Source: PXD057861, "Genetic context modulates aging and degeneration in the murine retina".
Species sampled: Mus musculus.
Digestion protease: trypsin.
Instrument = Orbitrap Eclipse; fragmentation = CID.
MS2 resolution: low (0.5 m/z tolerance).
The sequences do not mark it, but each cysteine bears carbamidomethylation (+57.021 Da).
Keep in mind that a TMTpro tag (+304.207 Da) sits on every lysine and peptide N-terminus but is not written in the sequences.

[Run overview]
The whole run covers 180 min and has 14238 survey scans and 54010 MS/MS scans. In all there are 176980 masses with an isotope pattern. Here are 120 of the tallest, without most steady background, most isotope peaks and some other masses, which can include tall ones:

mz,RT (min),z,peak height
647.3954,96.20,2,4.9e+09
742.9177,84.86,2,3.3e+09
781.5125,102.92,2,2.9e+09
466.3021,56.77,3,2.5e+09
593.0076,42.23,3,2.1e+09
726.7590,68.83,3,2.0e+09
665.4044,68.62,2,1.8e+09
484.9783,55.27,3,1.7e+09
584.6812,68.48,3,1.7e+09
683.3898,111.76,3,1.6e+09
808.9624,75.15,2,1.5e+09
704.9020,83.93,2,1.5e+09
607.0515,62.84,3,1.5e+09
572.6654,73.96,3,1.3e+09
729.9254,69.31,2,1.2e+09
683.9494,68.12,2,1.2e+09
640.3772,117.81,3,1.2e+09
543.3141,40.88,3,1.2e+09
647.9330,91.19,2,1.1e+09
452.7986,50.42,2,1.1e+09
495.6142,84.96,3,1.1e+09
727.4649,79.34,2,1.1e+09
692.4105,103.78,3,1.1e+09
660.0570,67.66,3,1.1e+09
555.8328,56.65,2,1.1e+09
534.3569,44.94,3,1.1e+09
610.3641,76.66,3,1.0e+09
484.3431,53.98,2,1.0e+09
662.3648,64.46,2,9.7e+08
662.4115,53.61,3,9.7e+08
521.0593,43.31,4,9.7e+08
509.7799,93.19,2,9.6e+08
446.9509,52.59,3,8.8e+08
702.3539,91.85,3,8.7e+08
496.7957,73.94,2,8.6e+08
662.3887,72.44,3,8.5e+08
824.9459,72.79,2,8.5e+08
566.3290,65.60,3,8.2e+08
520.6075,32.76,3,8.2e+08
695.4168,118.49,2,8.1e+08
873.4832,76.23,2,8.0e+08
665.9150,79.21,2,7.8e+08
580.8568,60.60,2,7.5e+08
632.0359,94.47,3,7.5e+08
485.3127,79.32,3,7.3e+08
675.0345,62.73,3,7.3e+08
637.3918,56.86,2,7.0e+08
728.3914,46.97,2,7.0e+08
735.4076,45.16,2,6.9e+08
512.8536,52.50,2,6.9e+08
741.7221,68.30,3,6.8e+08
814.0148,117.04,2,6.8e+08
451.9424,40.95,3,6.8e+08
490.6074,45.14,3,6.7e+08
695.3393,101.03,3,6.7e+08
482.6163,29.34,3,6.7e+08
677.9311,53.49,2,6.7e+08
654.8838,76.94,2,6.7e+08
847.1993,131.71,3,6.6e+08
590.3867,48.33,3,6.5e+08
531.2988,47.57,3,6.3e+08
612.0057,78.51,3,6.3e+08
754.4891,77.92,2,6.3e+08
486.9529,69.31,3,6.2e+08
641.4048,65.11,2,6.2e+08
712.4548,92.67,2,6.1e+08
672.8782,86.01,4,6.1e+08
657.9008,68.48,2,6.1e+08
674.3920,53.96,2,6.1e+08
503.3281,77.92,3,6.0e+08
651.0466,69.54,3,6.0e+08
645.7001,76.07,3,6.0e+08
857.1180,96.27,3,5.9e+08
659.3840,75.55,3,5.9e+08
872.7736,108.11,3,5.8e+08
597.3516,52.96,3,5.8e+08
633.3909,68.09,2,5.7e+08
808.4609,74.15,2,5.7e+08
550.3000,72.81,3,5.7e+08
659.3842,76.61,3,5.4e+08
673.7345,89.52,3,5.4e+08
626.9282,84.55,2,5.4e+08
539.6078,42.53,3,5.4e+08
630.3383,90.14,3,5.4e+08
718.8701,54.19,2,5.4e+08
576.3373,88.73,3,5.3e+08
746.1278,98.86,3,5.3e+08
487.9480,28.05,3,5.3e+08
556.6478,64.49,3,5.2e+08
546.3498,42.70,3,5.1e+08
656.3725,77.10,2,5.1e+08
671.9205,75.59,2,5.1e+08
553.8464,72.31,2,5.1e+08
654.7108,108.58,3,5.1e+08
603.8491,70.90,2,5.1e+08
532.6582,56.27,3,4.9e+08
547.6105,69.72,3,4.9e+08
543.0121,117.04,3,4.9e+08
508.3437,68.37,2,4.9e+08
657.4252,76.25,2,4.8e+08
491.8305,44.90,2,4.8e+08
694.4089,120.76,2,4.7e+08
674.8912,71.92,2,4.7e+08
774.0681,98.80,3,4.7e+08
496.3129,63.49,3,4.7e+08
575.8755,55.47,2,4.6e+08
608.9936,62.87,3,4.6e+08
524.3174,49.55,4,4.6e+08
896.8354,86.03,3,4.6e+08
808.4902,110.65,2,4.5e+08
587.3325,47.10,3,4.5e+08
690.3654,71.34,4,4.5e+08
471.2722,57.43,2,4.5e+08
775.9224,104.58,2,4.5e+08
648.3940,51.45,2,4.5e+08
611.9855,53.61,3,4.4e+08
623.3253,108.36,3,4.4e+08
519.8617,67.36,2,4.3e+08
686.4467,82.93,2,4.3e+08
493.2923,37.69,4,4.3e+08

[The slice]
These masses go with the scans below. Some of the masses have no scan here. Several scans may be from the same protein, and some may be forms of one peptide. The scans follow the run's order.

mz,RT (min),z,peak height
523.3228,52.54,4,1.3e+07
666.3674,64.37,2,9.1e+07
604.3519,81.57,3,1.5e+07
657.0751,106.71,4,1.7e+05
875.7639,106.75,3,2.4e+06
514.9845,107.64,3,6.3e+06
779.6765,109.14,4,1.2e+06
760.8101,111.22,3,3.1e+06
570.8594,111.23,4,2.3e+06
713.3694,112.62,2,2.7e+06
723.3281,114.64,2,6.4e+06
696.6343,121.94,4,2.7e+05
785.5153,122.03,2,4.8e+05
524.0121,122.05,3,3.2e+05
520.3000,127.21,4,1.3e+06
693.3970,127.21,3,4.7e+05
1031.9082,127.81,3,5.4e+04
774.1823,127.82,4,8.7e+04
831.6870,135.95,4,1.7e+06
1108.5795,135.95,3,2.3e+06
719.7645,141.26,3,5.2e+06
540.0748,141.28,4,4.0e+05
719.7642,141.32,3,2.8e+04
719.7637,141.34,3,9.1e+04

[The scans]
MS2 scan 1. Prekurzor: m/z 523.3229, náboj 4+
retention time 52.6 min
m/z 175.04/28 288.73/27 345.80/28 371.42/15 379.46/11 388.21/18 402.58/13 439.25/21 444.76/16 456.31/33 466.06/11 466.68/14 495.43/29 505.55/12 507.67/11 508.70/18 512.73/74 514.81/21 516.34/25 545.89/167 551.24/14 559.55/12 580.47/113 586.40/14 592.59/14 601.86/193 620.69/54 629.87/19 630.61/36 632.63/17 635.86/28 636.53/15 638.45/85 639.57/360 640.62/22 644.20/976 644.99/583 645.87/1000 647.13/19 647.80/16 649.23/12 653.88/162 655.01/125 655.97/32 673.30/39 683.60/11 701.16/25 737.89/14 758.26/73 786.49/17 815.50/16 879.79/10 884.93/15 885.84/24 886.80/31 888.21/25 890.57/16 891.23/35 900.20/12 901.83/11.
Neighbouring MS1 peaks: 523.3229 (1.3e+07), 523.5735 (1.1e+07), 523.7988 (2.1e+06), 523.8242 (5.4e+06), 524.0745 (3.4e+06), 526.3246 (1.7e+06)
Marked peaks: 175.04 y1 +R, 456.31 y4 +PAI, 495.43 y6++ +TK, 580.47 y8++ +GI, 644.20 y9++ +Q, 701.16 y10++ +I, 758.26 y11++ +N, 288.73 b2++ +RD, 345.80 b3++ +N, 545.89 b9+++, 639.57 b12+++ +PAI, 439.25 y4-NH3, 673.30 b3-NH3, 601.86 b8++ or b11+++
Candidate peptides:
#1 RDNIQGITKPAIR [confident]

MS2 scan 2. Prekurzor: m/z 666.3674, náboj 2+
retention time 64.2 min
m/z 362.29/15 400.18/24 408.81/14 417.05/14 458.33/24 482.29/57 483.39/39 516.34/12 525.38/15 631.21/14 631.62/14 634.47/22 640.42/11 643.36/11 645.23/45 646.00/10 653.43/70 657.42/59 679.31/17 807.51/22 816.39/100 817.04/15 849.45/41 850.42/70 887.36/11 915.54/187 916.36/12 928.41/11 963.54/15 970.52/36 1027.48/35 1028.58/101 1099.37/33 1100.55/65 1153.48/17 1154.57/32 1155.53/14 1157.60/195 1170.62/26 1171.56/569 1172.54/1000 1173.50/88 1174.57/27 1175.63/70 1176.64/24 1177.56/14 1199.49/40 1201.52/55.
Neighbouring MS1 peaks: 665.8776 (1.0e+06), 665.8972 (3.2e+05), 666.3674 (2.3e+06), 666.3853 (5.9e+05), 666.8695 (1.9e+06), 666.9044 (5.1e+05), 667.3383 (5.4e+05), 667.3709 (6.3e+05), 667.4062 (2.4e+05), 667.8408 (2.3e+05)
Marked peaks: 807.51 y6, 970.52 y7 +Y, 653.43 b3 +GYQ, 816.39 b4 +Y, 915.54 b5 +V, 1028.58 b6 +L, 1157.60 b7 +E, 400.18 y3-NH3, 657.42 parent-H2O++, 916.36 b5 isotope
Candidate peptides:
#1 GYQYVLER [confident]

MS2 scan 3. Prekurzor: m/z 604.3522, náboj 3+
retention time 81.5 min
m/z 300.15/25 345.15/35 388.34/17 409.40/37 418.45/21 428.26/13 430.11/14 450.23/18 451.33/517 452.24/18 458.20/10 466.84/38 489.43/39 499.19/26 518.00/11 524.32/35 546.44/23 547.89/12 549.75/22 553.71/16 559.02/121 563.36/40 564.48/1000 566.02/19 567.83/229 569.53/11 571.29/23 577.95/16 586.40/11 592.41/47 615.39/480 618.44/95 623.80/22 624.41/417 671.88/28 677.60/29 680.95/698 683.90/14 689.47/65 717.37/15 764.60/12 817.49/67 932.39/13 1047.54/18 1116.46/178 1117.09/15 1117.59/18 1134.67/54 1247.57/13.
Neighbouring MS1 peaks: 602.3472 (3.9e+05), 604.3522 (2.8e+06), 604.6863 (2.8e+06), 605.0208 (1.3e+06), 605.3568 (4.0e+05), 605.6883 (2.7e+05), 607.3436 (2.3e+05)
Marked peaks: 451.33 y1 +K, 564.48 y2 +L, 677.60 y3 +I, 418.45 b1 +L, 489.43 b2 +A, 618.44 b3 +E, 689.47 b4 +A, 817.49 b5 +Q, 409.40 b5++, 466.84 b6++ +D, 1047.54 b7 +D, 524.32 b7++, 1134.67 b8 +S, 567.83 b8++, 624.41 b9++ +I, 680.95 b10++ +L, 546.44 y2-H2O, 1116.46 b8-H2O, 559.02 b8-H2O++, 615.39 b9-H2O++, 671.88 b10-H2O++, 452.24 y1 isotope
Candidate peptides:
#1 LAEAQDDSILK [confident]

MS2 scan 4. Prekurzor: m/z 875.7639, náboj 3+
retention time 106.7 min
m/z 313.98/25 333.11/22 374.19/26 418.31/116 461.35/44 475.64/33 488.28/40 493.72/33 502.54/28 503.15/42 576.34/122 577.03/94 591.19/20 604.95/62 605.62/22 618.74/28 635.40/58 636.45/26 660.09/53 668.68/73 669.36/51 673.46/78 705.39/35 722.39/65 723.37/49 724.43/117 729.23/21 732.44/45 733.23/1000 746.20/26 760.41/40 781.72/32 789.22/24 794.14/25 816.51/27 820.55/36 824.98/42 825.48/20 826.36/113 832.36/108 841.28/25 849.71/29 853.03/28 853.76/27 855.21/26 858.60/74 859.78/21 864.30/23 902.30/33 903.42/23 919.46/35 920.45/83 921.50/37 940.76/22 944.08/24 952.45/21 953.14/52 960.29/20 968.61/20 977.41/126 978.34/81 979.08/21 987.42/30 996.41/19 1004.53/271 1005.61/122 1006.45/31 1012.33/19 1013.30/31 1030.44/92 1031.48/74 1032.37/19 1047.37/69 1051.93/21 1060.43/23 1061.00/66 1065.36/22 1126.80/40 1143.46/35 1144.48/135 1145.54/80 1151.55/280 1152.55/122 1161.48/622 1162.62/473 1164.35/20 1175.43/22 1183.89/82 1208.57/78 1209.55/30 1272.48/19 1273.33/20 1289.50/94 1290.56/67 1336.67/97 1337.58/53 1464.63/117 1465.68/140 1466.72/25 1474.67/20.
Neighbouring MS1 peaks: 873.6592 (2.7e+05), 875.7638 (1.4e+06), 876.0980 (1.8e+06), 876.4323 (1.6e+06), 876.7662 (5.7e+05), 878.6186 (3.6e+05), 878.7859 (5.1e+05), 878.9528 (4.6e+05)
Marked peaks: 374.19 y3 +NQI, 488.28 y4 +N, 635.40 y5 +F, 722.39 y6 +S, 920.45 y8 +PT, 977.41 y9 +G, 1161.48 y11 +PS, 1289.50 y12 +Q, 1474.67 y14 +GQ, 418.31 b1 +L, 673.46 b4 +GPT, 760.41 b5 +S, 1004.53 b7 +DE, 1151.55 b8 +F, 576.34 b8++, 1208.57 b9 +G, 1336.67 b10 +Q, 1464.63 b11 +Q, 733.23 b11++, 952.45 b16++, 1183.89 b20++, 1144.48 y11-NH3, 636.45 y5 isotope, 921.50 y8 isotope, 978.34 y9 isotope, 1005.61 b7 isotope, 1145.54 y11-NH3 isotope, 1152.55 b8 isotope, 1162.62 y11 isotope, 1209.55 b9 isotope, 1290.56 y12 isotope, 1337.58 b10 isotope
Candidate peptides:
#1 LGPTSDEFGQQPSGPTSFNNQI [confident]

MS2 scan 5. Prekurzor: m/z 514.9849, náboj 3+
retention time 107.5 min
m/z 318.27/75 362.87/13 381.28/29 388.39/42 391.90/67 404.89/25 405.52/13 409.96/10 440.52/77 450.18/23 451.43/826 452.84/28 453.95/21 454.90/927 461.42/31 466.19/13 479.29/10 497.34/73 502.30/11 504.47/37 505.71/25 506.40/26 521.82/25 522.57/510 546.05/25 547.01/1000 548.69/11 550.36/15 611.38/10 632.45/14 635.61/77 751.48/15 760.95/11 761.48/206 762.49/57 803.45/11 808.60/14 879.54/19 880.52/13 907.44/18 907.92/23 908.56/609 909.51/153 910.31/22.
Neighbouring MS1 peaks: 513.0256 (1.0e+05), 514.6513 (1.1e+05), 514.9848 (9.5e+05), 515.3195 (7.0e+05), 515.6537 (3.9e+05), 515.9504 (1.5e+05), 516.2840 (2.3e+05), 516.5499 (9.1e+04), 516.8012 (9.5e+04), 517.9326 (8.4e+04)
Marked peaks: nothing assigned
Candidate peptides: unassigned

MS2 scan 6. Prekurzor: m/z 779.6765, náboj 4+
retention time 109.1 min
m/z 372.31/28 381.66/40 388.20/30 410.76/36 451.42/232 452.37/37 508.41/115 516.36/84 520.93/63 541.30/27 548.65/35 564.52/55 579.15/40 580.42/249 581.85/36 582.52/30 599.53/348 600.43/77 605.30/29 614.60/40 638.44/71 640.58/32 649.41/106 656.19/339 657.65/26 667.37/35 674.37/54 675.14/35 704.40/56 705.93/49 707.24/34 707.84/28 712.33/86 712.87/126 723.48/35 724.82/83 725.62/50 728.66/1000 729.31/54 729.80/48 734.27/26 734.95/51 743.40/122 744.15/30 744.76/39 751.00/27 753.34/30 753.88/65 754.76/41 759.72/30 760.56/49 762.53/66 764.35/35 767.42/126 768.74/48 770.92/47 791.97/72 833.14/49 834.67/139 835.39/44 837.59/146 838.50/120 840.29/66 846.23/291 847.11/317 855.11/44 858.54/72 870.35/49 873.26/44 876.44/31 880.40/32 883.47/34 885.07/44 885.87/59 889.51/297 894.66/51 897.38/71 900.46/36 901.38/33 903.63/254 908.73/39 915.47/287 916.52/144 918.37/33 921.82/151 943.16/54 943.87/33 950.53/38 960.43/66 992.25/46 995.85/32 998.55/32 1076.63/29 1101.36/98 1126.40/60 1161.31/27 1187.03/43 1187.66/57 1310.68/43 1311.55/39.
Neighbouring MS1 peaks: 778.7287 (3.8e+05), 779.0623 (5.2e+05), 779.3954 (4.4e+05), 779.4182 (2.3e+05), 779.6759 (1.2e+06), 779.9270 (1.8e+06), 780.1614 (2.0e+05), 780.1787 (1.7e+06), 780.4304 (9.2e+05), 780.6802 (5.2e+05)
Marked peaks: 451.42 y1 +K, 580.42 y2 +E, 743.40 y3 +Y, 858.54 y4 +D, 915.47 y5 +G, 724.82 y7++ +TK, 847.11 y9++ +DE, 903.63 y10++ +L, 638.44 b3 +YGI, 998.55 b6 +SLC, 599.53 b8++ +QA, 1310.68 b9 +I, 656.19 b9++, 712.87 b10++ +L, 834.67 b12++ +DE, 1101.36 b14++ +TK, 452.37 y1 isotope, 916.52 y5 isotope, 1311.55 b9 isotope
Candidate peptides:
#1 YGISLCQAILDETKGDYEK [confident]

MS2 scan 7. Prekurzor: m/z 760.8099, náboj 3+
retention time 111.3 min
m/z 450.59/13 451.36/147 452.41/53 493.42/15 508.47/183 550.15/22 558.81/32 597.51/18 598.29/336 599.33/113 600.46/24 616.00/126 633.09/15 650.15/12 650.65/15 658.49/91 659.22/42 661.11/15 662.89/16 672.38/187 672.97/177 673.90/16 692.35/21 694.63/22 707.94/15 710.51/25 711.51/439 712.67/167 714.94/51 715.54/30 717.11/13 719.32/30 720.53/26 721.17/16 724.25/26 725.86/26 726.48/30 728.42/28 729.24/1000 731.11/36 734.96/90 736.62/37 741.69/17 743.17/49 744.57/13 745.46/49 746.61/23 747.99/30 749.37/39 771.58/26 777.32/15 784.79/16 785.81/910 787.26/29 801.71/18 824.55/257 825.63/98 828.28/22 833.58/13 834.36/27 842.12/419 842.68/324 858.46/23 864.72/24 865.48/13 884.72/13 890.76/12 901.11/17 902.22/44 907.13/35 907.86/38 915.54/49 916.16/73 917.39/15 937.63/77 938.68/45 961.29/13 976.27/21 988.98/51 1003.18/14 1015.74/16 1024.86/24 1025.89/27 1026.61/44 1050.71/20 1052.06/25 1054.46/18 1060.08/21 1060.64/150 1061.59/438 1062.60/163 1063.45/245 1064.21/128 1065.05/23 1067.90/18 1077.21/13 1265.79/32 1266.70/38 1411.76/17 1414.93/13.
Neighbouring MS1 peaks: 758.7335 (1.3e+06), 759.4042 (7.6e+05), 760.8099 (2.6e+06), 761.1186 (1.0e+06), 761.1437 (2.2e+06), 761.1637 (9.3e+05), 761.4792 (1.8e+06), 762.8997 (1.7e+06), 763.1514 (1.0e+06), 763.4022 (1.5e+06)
Marked peaks: 451.36 y1 +K, 598.29 y2 +F, 711.51 y3 +L, 824.55 y4 +I, 937.63 y5 +L, 1050.71 y6 +L, 1265.79 y8 +TN, 508.47 b3++ +YKD, 558.81 b4++ +T, 616.00 b5++ +N, 672.38 b6++ +L, 729.24 b7++ +L, 785.81 b8++ +I, 842.12 b9++ +L, 915.54 b10++ +F, 452.41 y1 isotope, 599.33 y2 isotope, 712.67 y3 isotope, 825.63 y4 isotope, 938.68 y5 isotope
Candidate peptides:
#1 YKDTNLLILFK [confident]

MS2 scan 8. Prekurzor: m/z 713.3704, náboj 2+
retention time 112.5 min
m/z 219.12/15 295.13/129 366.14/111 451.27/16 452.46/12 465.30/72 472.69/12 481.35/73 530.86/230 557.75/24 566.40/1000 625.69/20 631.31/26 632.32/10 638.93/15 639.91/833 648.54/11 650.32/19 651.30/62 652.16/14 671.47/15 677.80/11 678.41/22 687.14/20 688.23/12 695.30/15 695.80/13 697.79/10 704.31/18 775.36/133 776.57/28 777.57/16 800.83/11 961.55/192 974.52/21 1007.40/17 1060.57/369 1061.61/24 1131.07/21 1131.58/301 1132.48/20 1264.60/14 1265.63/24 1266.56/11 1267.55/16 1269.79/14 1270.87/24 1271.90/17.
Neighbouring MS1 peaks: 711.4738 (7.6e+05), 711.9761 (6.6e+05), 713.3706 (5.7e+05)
Marked peaks: 295.13 y2 +FE, 366.14 y3 +A, 465.30 y4 +V, 651.30 y5 +W, 775.36 b5, 961.55 b6 +W, 1060.57 b7 +V, 1131.58 b8 +A, 652.16 y5 isotope, 1061.61 b7 isotope, 1132.48 b8 isotope
Candidate peptides:
#1 VENGAWVAFE [confident]

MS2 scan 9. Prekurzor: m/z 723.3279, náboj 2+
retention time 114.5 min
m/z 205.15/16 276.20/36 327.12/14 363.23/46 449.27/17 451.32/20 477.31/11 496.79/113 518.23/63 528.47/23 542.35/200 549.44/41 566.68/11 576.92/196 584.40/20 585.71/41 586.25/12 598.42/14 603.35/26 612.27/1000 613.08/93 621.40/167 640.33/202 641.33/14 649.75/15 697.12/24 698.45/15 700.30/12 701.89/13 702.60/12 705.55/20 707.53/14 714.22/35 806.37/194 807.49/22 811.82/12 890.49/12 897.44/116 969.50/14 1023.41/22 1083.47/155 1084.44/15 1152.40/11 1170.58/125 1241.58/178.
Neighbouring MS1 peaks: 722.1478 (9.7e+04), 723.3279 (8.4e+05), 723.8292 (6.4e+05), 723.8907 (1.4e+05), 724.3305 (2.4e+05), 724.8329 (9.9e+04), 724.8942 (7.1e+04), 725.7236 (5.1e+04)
Marked peaks: 205.15 y1 +W, 276.20 y2 +A, 363.23 y3 +S, 549.44 y4 +W, 806.37 y6 +PC, 477.31 b2 +GD, 640.33 b3 +Y, 897.44 b5 +PC, 1083.47 b6 +W, 1170.58 b7 +S, 1241.58 b8 +A, 612.27 a3, 714.22 parent-H2O++, 641.33 b3 isotope, 807.49 y6 isotope
Candidate peptides:
#1 GDYPCWSAW [confident]

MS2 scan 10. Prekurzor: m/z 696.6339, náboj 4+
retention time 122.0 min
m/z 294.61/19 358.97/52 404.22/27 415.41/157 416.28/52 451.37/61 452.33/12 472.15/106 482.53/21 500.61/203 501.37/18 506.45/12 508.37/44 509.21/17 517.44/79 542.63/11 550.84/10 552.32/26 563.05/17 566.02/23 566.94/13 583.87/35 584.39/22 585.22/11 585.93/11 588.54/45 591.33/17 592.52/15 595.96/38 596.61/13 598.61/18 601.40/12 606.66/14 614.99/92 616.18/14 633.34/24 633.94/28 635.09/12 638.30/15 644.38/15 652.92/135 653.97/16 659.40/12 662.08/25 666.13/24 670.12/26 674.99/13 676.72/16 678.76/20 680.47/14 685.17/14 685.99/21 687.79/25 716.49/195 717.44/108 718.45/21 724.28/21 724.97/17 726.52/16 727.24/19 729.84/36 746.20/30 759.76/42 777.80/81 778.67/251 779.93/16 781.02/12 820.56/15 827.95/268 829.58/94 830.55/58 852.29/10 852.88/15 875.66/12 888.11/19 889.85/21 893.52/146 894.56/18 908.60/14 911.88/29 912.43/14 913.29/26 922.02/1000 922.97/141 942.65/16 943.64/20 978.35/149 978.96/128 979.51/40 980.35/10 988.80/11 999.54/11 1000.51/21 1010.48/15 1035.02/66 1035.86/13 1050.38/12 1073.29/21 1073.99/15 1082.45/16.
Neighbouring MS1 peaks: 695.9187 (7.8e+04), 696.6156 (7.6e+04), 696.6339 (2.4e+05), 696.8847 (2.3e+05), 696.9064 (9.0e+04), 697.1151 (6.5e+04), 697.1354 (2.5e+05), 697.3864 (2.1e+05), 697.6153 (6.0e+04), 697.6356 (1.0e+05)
Marked peaks: 583.87 y9++, 633.34 y10++ +V, 777.80 y12++ +CE, 614.99 y15+++ +GMV, 978.35 y16++ +L, 404.22 b1 +V, 517.44 b2 +L, 588.54 b3 +A, 716.49 b4 +Q, 829.58 b5 +L, 415.41 b5++, 472.15 b6++ +L, 500.61 b7++ +G, 717.44 b4 isotope, 830.55 b5 isotope
Candidate peptides:
#1 VLAQLLGMVCEVRPQVHPNYR [confident]

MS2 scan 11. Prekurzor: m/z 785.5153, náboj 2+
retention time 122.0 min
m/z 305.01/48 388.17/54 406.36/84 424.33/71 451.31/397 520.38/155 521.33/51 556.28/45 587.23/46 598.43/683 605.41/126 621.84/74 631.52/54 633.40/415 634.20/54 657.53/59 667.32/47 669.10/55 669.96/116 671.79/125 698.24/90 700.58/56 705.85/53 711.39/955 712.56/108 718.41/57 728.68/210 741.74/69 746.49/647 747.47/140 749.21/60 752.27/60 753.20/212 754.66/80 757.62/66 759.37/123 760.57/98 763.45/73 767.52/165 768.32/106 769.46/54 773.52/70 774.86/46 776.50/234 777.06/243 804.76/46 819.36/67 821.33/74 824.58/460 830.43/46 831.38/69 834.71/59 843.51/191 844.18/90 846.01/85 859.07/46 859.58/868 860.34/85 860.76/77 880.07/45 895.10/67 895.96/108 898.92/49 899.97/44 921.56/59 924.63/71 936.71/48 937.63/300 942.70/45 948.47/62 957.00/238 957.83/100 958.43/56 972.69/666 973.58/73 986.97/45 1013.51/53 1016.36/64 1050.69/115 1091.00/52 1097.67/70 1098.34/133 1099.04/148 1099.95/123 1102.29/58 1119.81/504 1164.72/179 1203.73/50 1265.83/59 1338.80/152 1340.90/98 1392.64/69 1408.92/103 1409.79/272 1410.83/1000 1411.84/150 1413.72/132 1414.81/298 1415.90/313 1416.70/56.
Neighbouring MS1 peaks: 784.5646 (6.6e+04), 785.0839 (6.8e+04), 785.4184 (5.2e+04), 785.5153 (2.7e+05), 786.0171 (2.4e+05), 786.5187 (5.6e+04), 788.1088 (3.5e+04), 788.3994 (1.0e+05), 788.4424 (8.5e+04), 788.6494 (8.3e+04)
Compared with scan 7, this peptide measures about 710.39 Da lighter. Shared peaks include that scan's y1, y2, y3, y4, y5 and y6.
Marked peaks: 451.31 y1 +K, 598.43 y2 +F, 711.39 y3 +L, 824.58 y4 +I, 937.63 y5 +L, 1050.69 y6 +L, 1164.72 y7 +N, 406.36 b1 +T, 520.38 b2 +N, 633.40 b3 +L, 746.49 b4 +L, 859.58 b5 +I, 972.69 b6 +L, 1119.81 b7 +F, 605.41 a3, 776.50 parent-H2O++, 521.33 b2 isotope, 634.20 b3 isotope, 712.56 y3 isotope, 747.47 b4 isotope, 973.58 b6 isotope
Candidate peptides:
#1 TNLLILFK [confident]

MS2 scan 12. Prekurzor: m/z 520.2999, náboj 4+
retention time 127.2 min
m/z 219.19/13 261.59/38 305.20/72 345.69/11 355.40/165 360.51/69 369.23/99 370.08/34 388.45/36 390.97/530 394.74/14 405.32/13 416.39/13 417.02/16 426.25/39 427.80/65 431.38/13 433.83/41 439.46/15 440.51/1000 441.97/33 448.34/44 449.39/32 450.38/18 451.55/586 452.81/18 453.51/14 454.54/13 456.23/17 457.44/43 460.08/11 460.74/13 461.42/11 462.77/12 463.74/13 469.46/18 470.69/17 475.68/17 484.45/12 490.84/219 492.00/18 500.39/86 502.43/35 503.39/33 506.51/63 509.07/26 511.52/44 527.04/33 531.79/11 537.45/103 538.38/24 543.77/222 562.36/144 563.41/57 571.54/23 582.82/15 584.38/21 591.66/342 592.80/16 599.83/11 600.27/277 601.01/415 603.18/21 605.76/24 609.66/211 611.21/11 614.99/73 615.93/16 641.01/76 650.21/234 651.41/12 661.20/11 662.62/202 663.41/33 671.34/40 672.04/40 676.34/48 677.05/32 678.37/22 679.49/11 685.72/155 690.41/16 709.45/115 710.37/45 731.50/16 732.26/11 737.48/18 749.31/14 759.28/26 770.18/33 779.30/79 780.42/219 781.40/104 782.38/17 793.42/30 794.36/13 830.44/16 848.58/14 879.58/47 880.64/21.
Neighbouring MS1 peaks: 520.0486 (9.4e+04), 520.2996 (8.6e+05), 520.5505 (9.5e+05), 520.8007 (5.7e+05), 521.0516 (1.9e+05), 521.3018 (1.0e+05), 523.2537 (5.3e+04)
Marked peaks: 451.55 y1 +K, 369.23 y4++ +QSA, 527.04 y7++ +DSI, 600.27 y8++ +F, 650.21 y9++ +V, 685.72 y10++ +A, 562.36 b3 +GSI, 709.45 b4 +F, 355.40 b4++, 780.42 b5 +A, 390.97 b5++, 879.58 b6 +V, 440.51 b6++, 662.62 b10-H2O++, 563.41 b3 isotope, 710.37 b4 isotope, 781.40 b5 isotope, 880.64 b6 isotope
Candidate peptides:
#1 GSIFAVFDSIQSAK [confident]

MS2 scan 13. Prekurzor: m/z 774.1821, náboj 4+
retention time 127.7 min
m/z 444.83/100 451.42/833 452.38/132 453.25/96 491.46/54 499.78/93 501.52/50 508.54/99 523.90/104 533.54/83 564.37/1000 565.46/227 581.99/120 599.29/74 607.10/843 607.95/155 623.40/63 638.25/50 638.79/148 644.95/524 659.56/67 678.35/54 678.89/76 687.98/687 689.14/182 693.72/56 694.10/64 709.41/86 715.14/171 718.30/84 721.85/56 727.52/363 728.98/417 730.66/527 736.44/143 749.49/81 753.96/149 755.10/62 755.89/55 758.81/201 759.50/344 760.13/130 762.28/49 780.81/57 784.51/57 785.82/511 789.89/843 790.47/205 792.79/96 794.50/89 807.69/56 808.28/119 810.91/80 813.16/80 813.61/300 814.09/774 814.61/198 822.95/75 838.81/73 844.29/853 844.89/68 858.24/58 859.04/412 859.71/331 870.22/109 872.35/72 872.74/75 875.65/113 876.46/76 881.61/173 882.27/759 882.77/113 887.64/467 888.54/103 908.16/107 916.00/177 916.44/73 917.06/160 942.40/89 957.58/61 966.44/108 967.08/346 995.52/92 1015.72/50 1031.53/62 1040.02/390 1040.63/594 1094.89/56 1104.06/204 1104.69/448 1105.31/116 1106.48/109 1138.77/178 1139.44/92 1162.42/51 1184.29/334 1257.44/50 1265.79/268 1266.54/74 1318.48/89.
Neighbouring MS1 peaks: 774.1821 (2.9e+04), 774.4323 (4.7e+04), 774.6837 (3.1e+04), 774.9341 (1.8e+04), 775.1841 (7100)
Marked peaks: 451.42 y1 +K, 564.37 y2 +L, 727.52 y3 +Y, 887.64 y4 +C, 1015.72 y5 +Q, 508.54 y5++, 581.99 y6++ +F, 607.10 b5++, 728.98 b7++ +PF, 785.82 b8++ +I, 859.04 b9++ +F, 916.00 b10++ +N, 1040.02 b12++ +TF, 1104.06 b13++ +Q, 1184.29 b14++ +C, 1265.79 b15++ +Y, 565.46 y2 isotope, 888.54 y4 isotope
Candidate peptides:
#1 FNVDKPFIFNTFQCYLK [confident]

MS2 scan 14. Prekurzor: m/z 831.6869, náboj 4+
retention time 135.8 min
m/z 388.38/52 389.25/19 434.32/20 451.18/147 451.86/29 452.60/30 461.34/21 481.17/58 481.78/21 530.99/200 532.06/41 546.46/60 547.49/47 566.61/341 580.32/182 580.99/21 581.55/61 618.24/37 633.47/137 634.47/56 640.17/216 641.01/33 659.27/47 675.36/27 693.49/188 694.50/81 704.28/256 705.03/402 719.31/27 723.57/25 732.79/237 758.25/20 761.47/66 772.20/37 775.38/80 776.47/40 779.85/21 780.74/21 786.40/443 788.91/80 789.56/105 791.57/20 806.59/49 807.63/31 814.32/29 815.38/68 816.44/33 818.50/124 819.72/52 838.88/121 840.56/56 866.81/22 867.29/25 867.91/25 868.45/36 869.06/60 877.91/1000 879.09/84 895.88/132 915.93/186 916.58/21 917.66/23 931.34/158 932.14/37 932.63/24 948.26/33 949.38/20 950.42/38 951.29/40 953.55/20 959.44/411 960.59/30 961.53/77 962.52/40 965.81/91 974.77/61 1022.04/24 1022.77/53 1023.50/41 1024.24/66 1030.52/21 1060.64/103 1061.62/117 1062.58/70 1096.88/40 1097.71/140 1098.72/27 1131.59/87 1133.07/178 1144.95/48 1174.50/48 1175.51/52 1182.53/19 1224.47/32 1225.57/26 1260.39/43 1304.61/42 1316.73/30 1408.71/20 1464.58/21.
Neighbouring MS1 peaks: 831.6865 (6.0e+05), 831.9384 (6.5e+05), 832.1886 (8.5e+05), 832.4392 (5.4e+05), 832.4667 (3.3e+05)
Relative to scan 8, the neutral mass is about 1897.99 Da heavier. The peaks in common include scan 8's b5, b6, b7 and b8.
Marked peaks: 451.18 y1 +K, 580.32 y2 +E, 693.49 y3 +L, 806.59 y4 +I, 953.55 y5 +F, 877.91 y12++, 959.44 y13++ +Y, 1023.50 y14++ +E, 1133.07 y16++ +AF, 704.28 b4, 775.38 b5 +A, 961.53 b6 +W, 1060.64 b7 +V, 530.99 b7++, 1131.59 b8 +A, 566.61 b8++, 965.81 b14++, 789.56 y4-NH3, 694.50 y3 isotope, 776.47 b5 isotope, 807.63 y4 isotope, 962.52 b6 isotope
Candidate peptides:
#1 VENGAWVAFEYPDFQGQQFILEK [confident]

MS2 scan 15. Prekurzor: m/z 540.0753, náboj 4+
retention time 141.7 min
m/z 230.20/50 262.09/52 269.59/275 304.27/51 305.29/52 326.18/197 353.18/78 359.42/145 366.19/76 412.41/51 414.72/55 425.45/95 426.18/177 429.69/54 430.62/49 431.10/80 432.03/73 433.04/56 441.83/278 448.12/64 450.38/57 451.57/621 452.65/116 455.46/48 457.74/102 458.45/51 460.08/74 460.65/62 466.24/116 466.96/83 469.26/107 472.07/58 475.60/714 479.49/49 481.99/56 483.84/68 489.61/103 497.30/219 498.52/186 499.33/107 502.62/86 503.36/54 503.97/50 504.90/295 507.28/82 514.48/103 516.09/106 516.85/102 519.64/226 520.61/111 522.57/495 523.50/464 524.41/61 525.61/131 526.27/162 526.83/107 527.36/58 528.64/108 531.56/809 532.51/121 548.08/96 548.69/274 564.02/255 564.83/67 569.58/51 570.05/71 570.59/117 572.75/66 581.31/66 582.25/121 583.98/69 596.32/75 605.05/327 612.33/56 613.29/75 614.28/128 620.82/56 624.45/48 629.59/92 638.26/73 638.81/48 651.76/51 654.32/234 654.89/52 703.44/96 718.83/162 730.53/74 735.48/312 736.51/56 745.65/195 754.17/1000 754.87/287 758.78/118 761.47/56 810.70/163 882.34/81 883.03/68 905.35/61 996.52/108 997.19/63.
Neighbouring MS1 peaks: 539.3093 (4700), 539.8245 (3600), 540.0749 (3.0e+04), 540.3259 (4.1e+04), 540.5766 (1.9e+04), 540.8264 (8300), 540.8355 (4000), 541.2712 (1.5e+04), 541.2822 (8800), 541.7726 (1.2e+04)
Marked peaks: 451.57 y1 +K, 651.76 y3 +LS, 426.18 y5++ +QA, 475.60 y6++ +V, 638.81 y9++ +NVI, 519.64 b2 +LT, 735.48 b4 +TD, 996.52 b6 +FN, 548.69 b7++ +V, 605.05 b8++ +I, 718.83 b10++ +VQ, 754.17 b11++ +A, 810.70 b12++ +L, 452.65 y1 isotope, 736.51 b4 isotope
Candidate peptides:
#1 LTTDFNVIVQALSK [confident]

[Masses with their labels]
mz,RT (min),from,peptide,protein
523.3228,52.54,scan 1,RDNIQGITKPAIR,H4c1
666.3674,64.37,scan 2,GYQYVLER,Cryba2
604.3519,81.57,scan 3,LAEAQDDSILK,Atp5me
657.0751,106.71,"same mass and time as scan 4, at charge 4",LGPTSDEFGQQPSGPTSFNNQI,Synpr
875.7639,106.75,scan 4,LGPTSDEFGQQPSGPTSFNNQI,Synpr
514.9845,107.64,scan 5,unassigned,-
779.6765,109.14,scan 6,YGISLCQAILDETKGDYEK,Anxa1
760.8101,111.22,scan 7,YKDTNLLILFK,Ssb
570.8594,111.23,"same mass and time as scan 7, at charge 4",YKDTNLLILFK,Ssb
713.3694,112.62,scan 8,VENGAWVAFE,Cryba2
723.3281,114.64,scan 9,GDYPCWSAW,Cryba2
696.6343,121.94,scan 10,VLAQLLGMVCEVRPQVHPNYR,Atp6v1g2
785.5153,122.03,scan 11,TNLLILFK,Ssb
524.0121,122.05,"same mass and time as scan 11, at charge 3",TNLLILFK,Ssb
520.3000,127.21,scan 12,GSIFAVFDSIQSAK,Ssb
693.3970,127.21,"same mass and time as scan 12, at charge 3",GSIFAVFDSIQSAK,Ssb
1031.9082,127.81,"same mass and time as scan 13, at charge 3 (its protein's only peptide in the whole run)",FNVDKPFIFNTFQCYLK,Prodh (rests on one peptide)
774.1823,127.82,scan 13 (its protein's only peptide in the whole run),FNVDKPFIFNTFQCYLK,Prodh (rests on one peptide)
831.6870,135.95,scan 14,VENGAWVAFEYPDFQGQQFILEK,Cryba2
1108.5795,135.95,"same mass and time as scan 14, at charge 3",VENGAWVAFEYPDFQGQQFILEK,Cryba2
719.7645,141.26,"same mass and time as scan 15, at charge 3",LTTDFNVIVQALSK,Ssb
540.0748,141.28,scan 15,LTTDFNVIVQALSK,Ssb
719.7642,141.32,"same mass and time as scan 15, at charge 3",LTTDFNVIVQALSK,Ssb
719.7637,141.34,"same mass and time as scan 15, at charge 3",LTTDFNVIVQALSK,Ssb

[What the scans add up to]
- Scans 2, 8, 9 and 14: 4 peptides of Beta-crystallin A2 (Cryba2, Q9JJV1). These scans cover residues 50-81 and 160-167 of its 197 residues.
- Scans 7, 11, 12 and 15: 4 peptides of Lupus La protein homolog (Ssb, P32067). These scans cover residues 61-74, 152-165 and 175-185 of its 415 residues.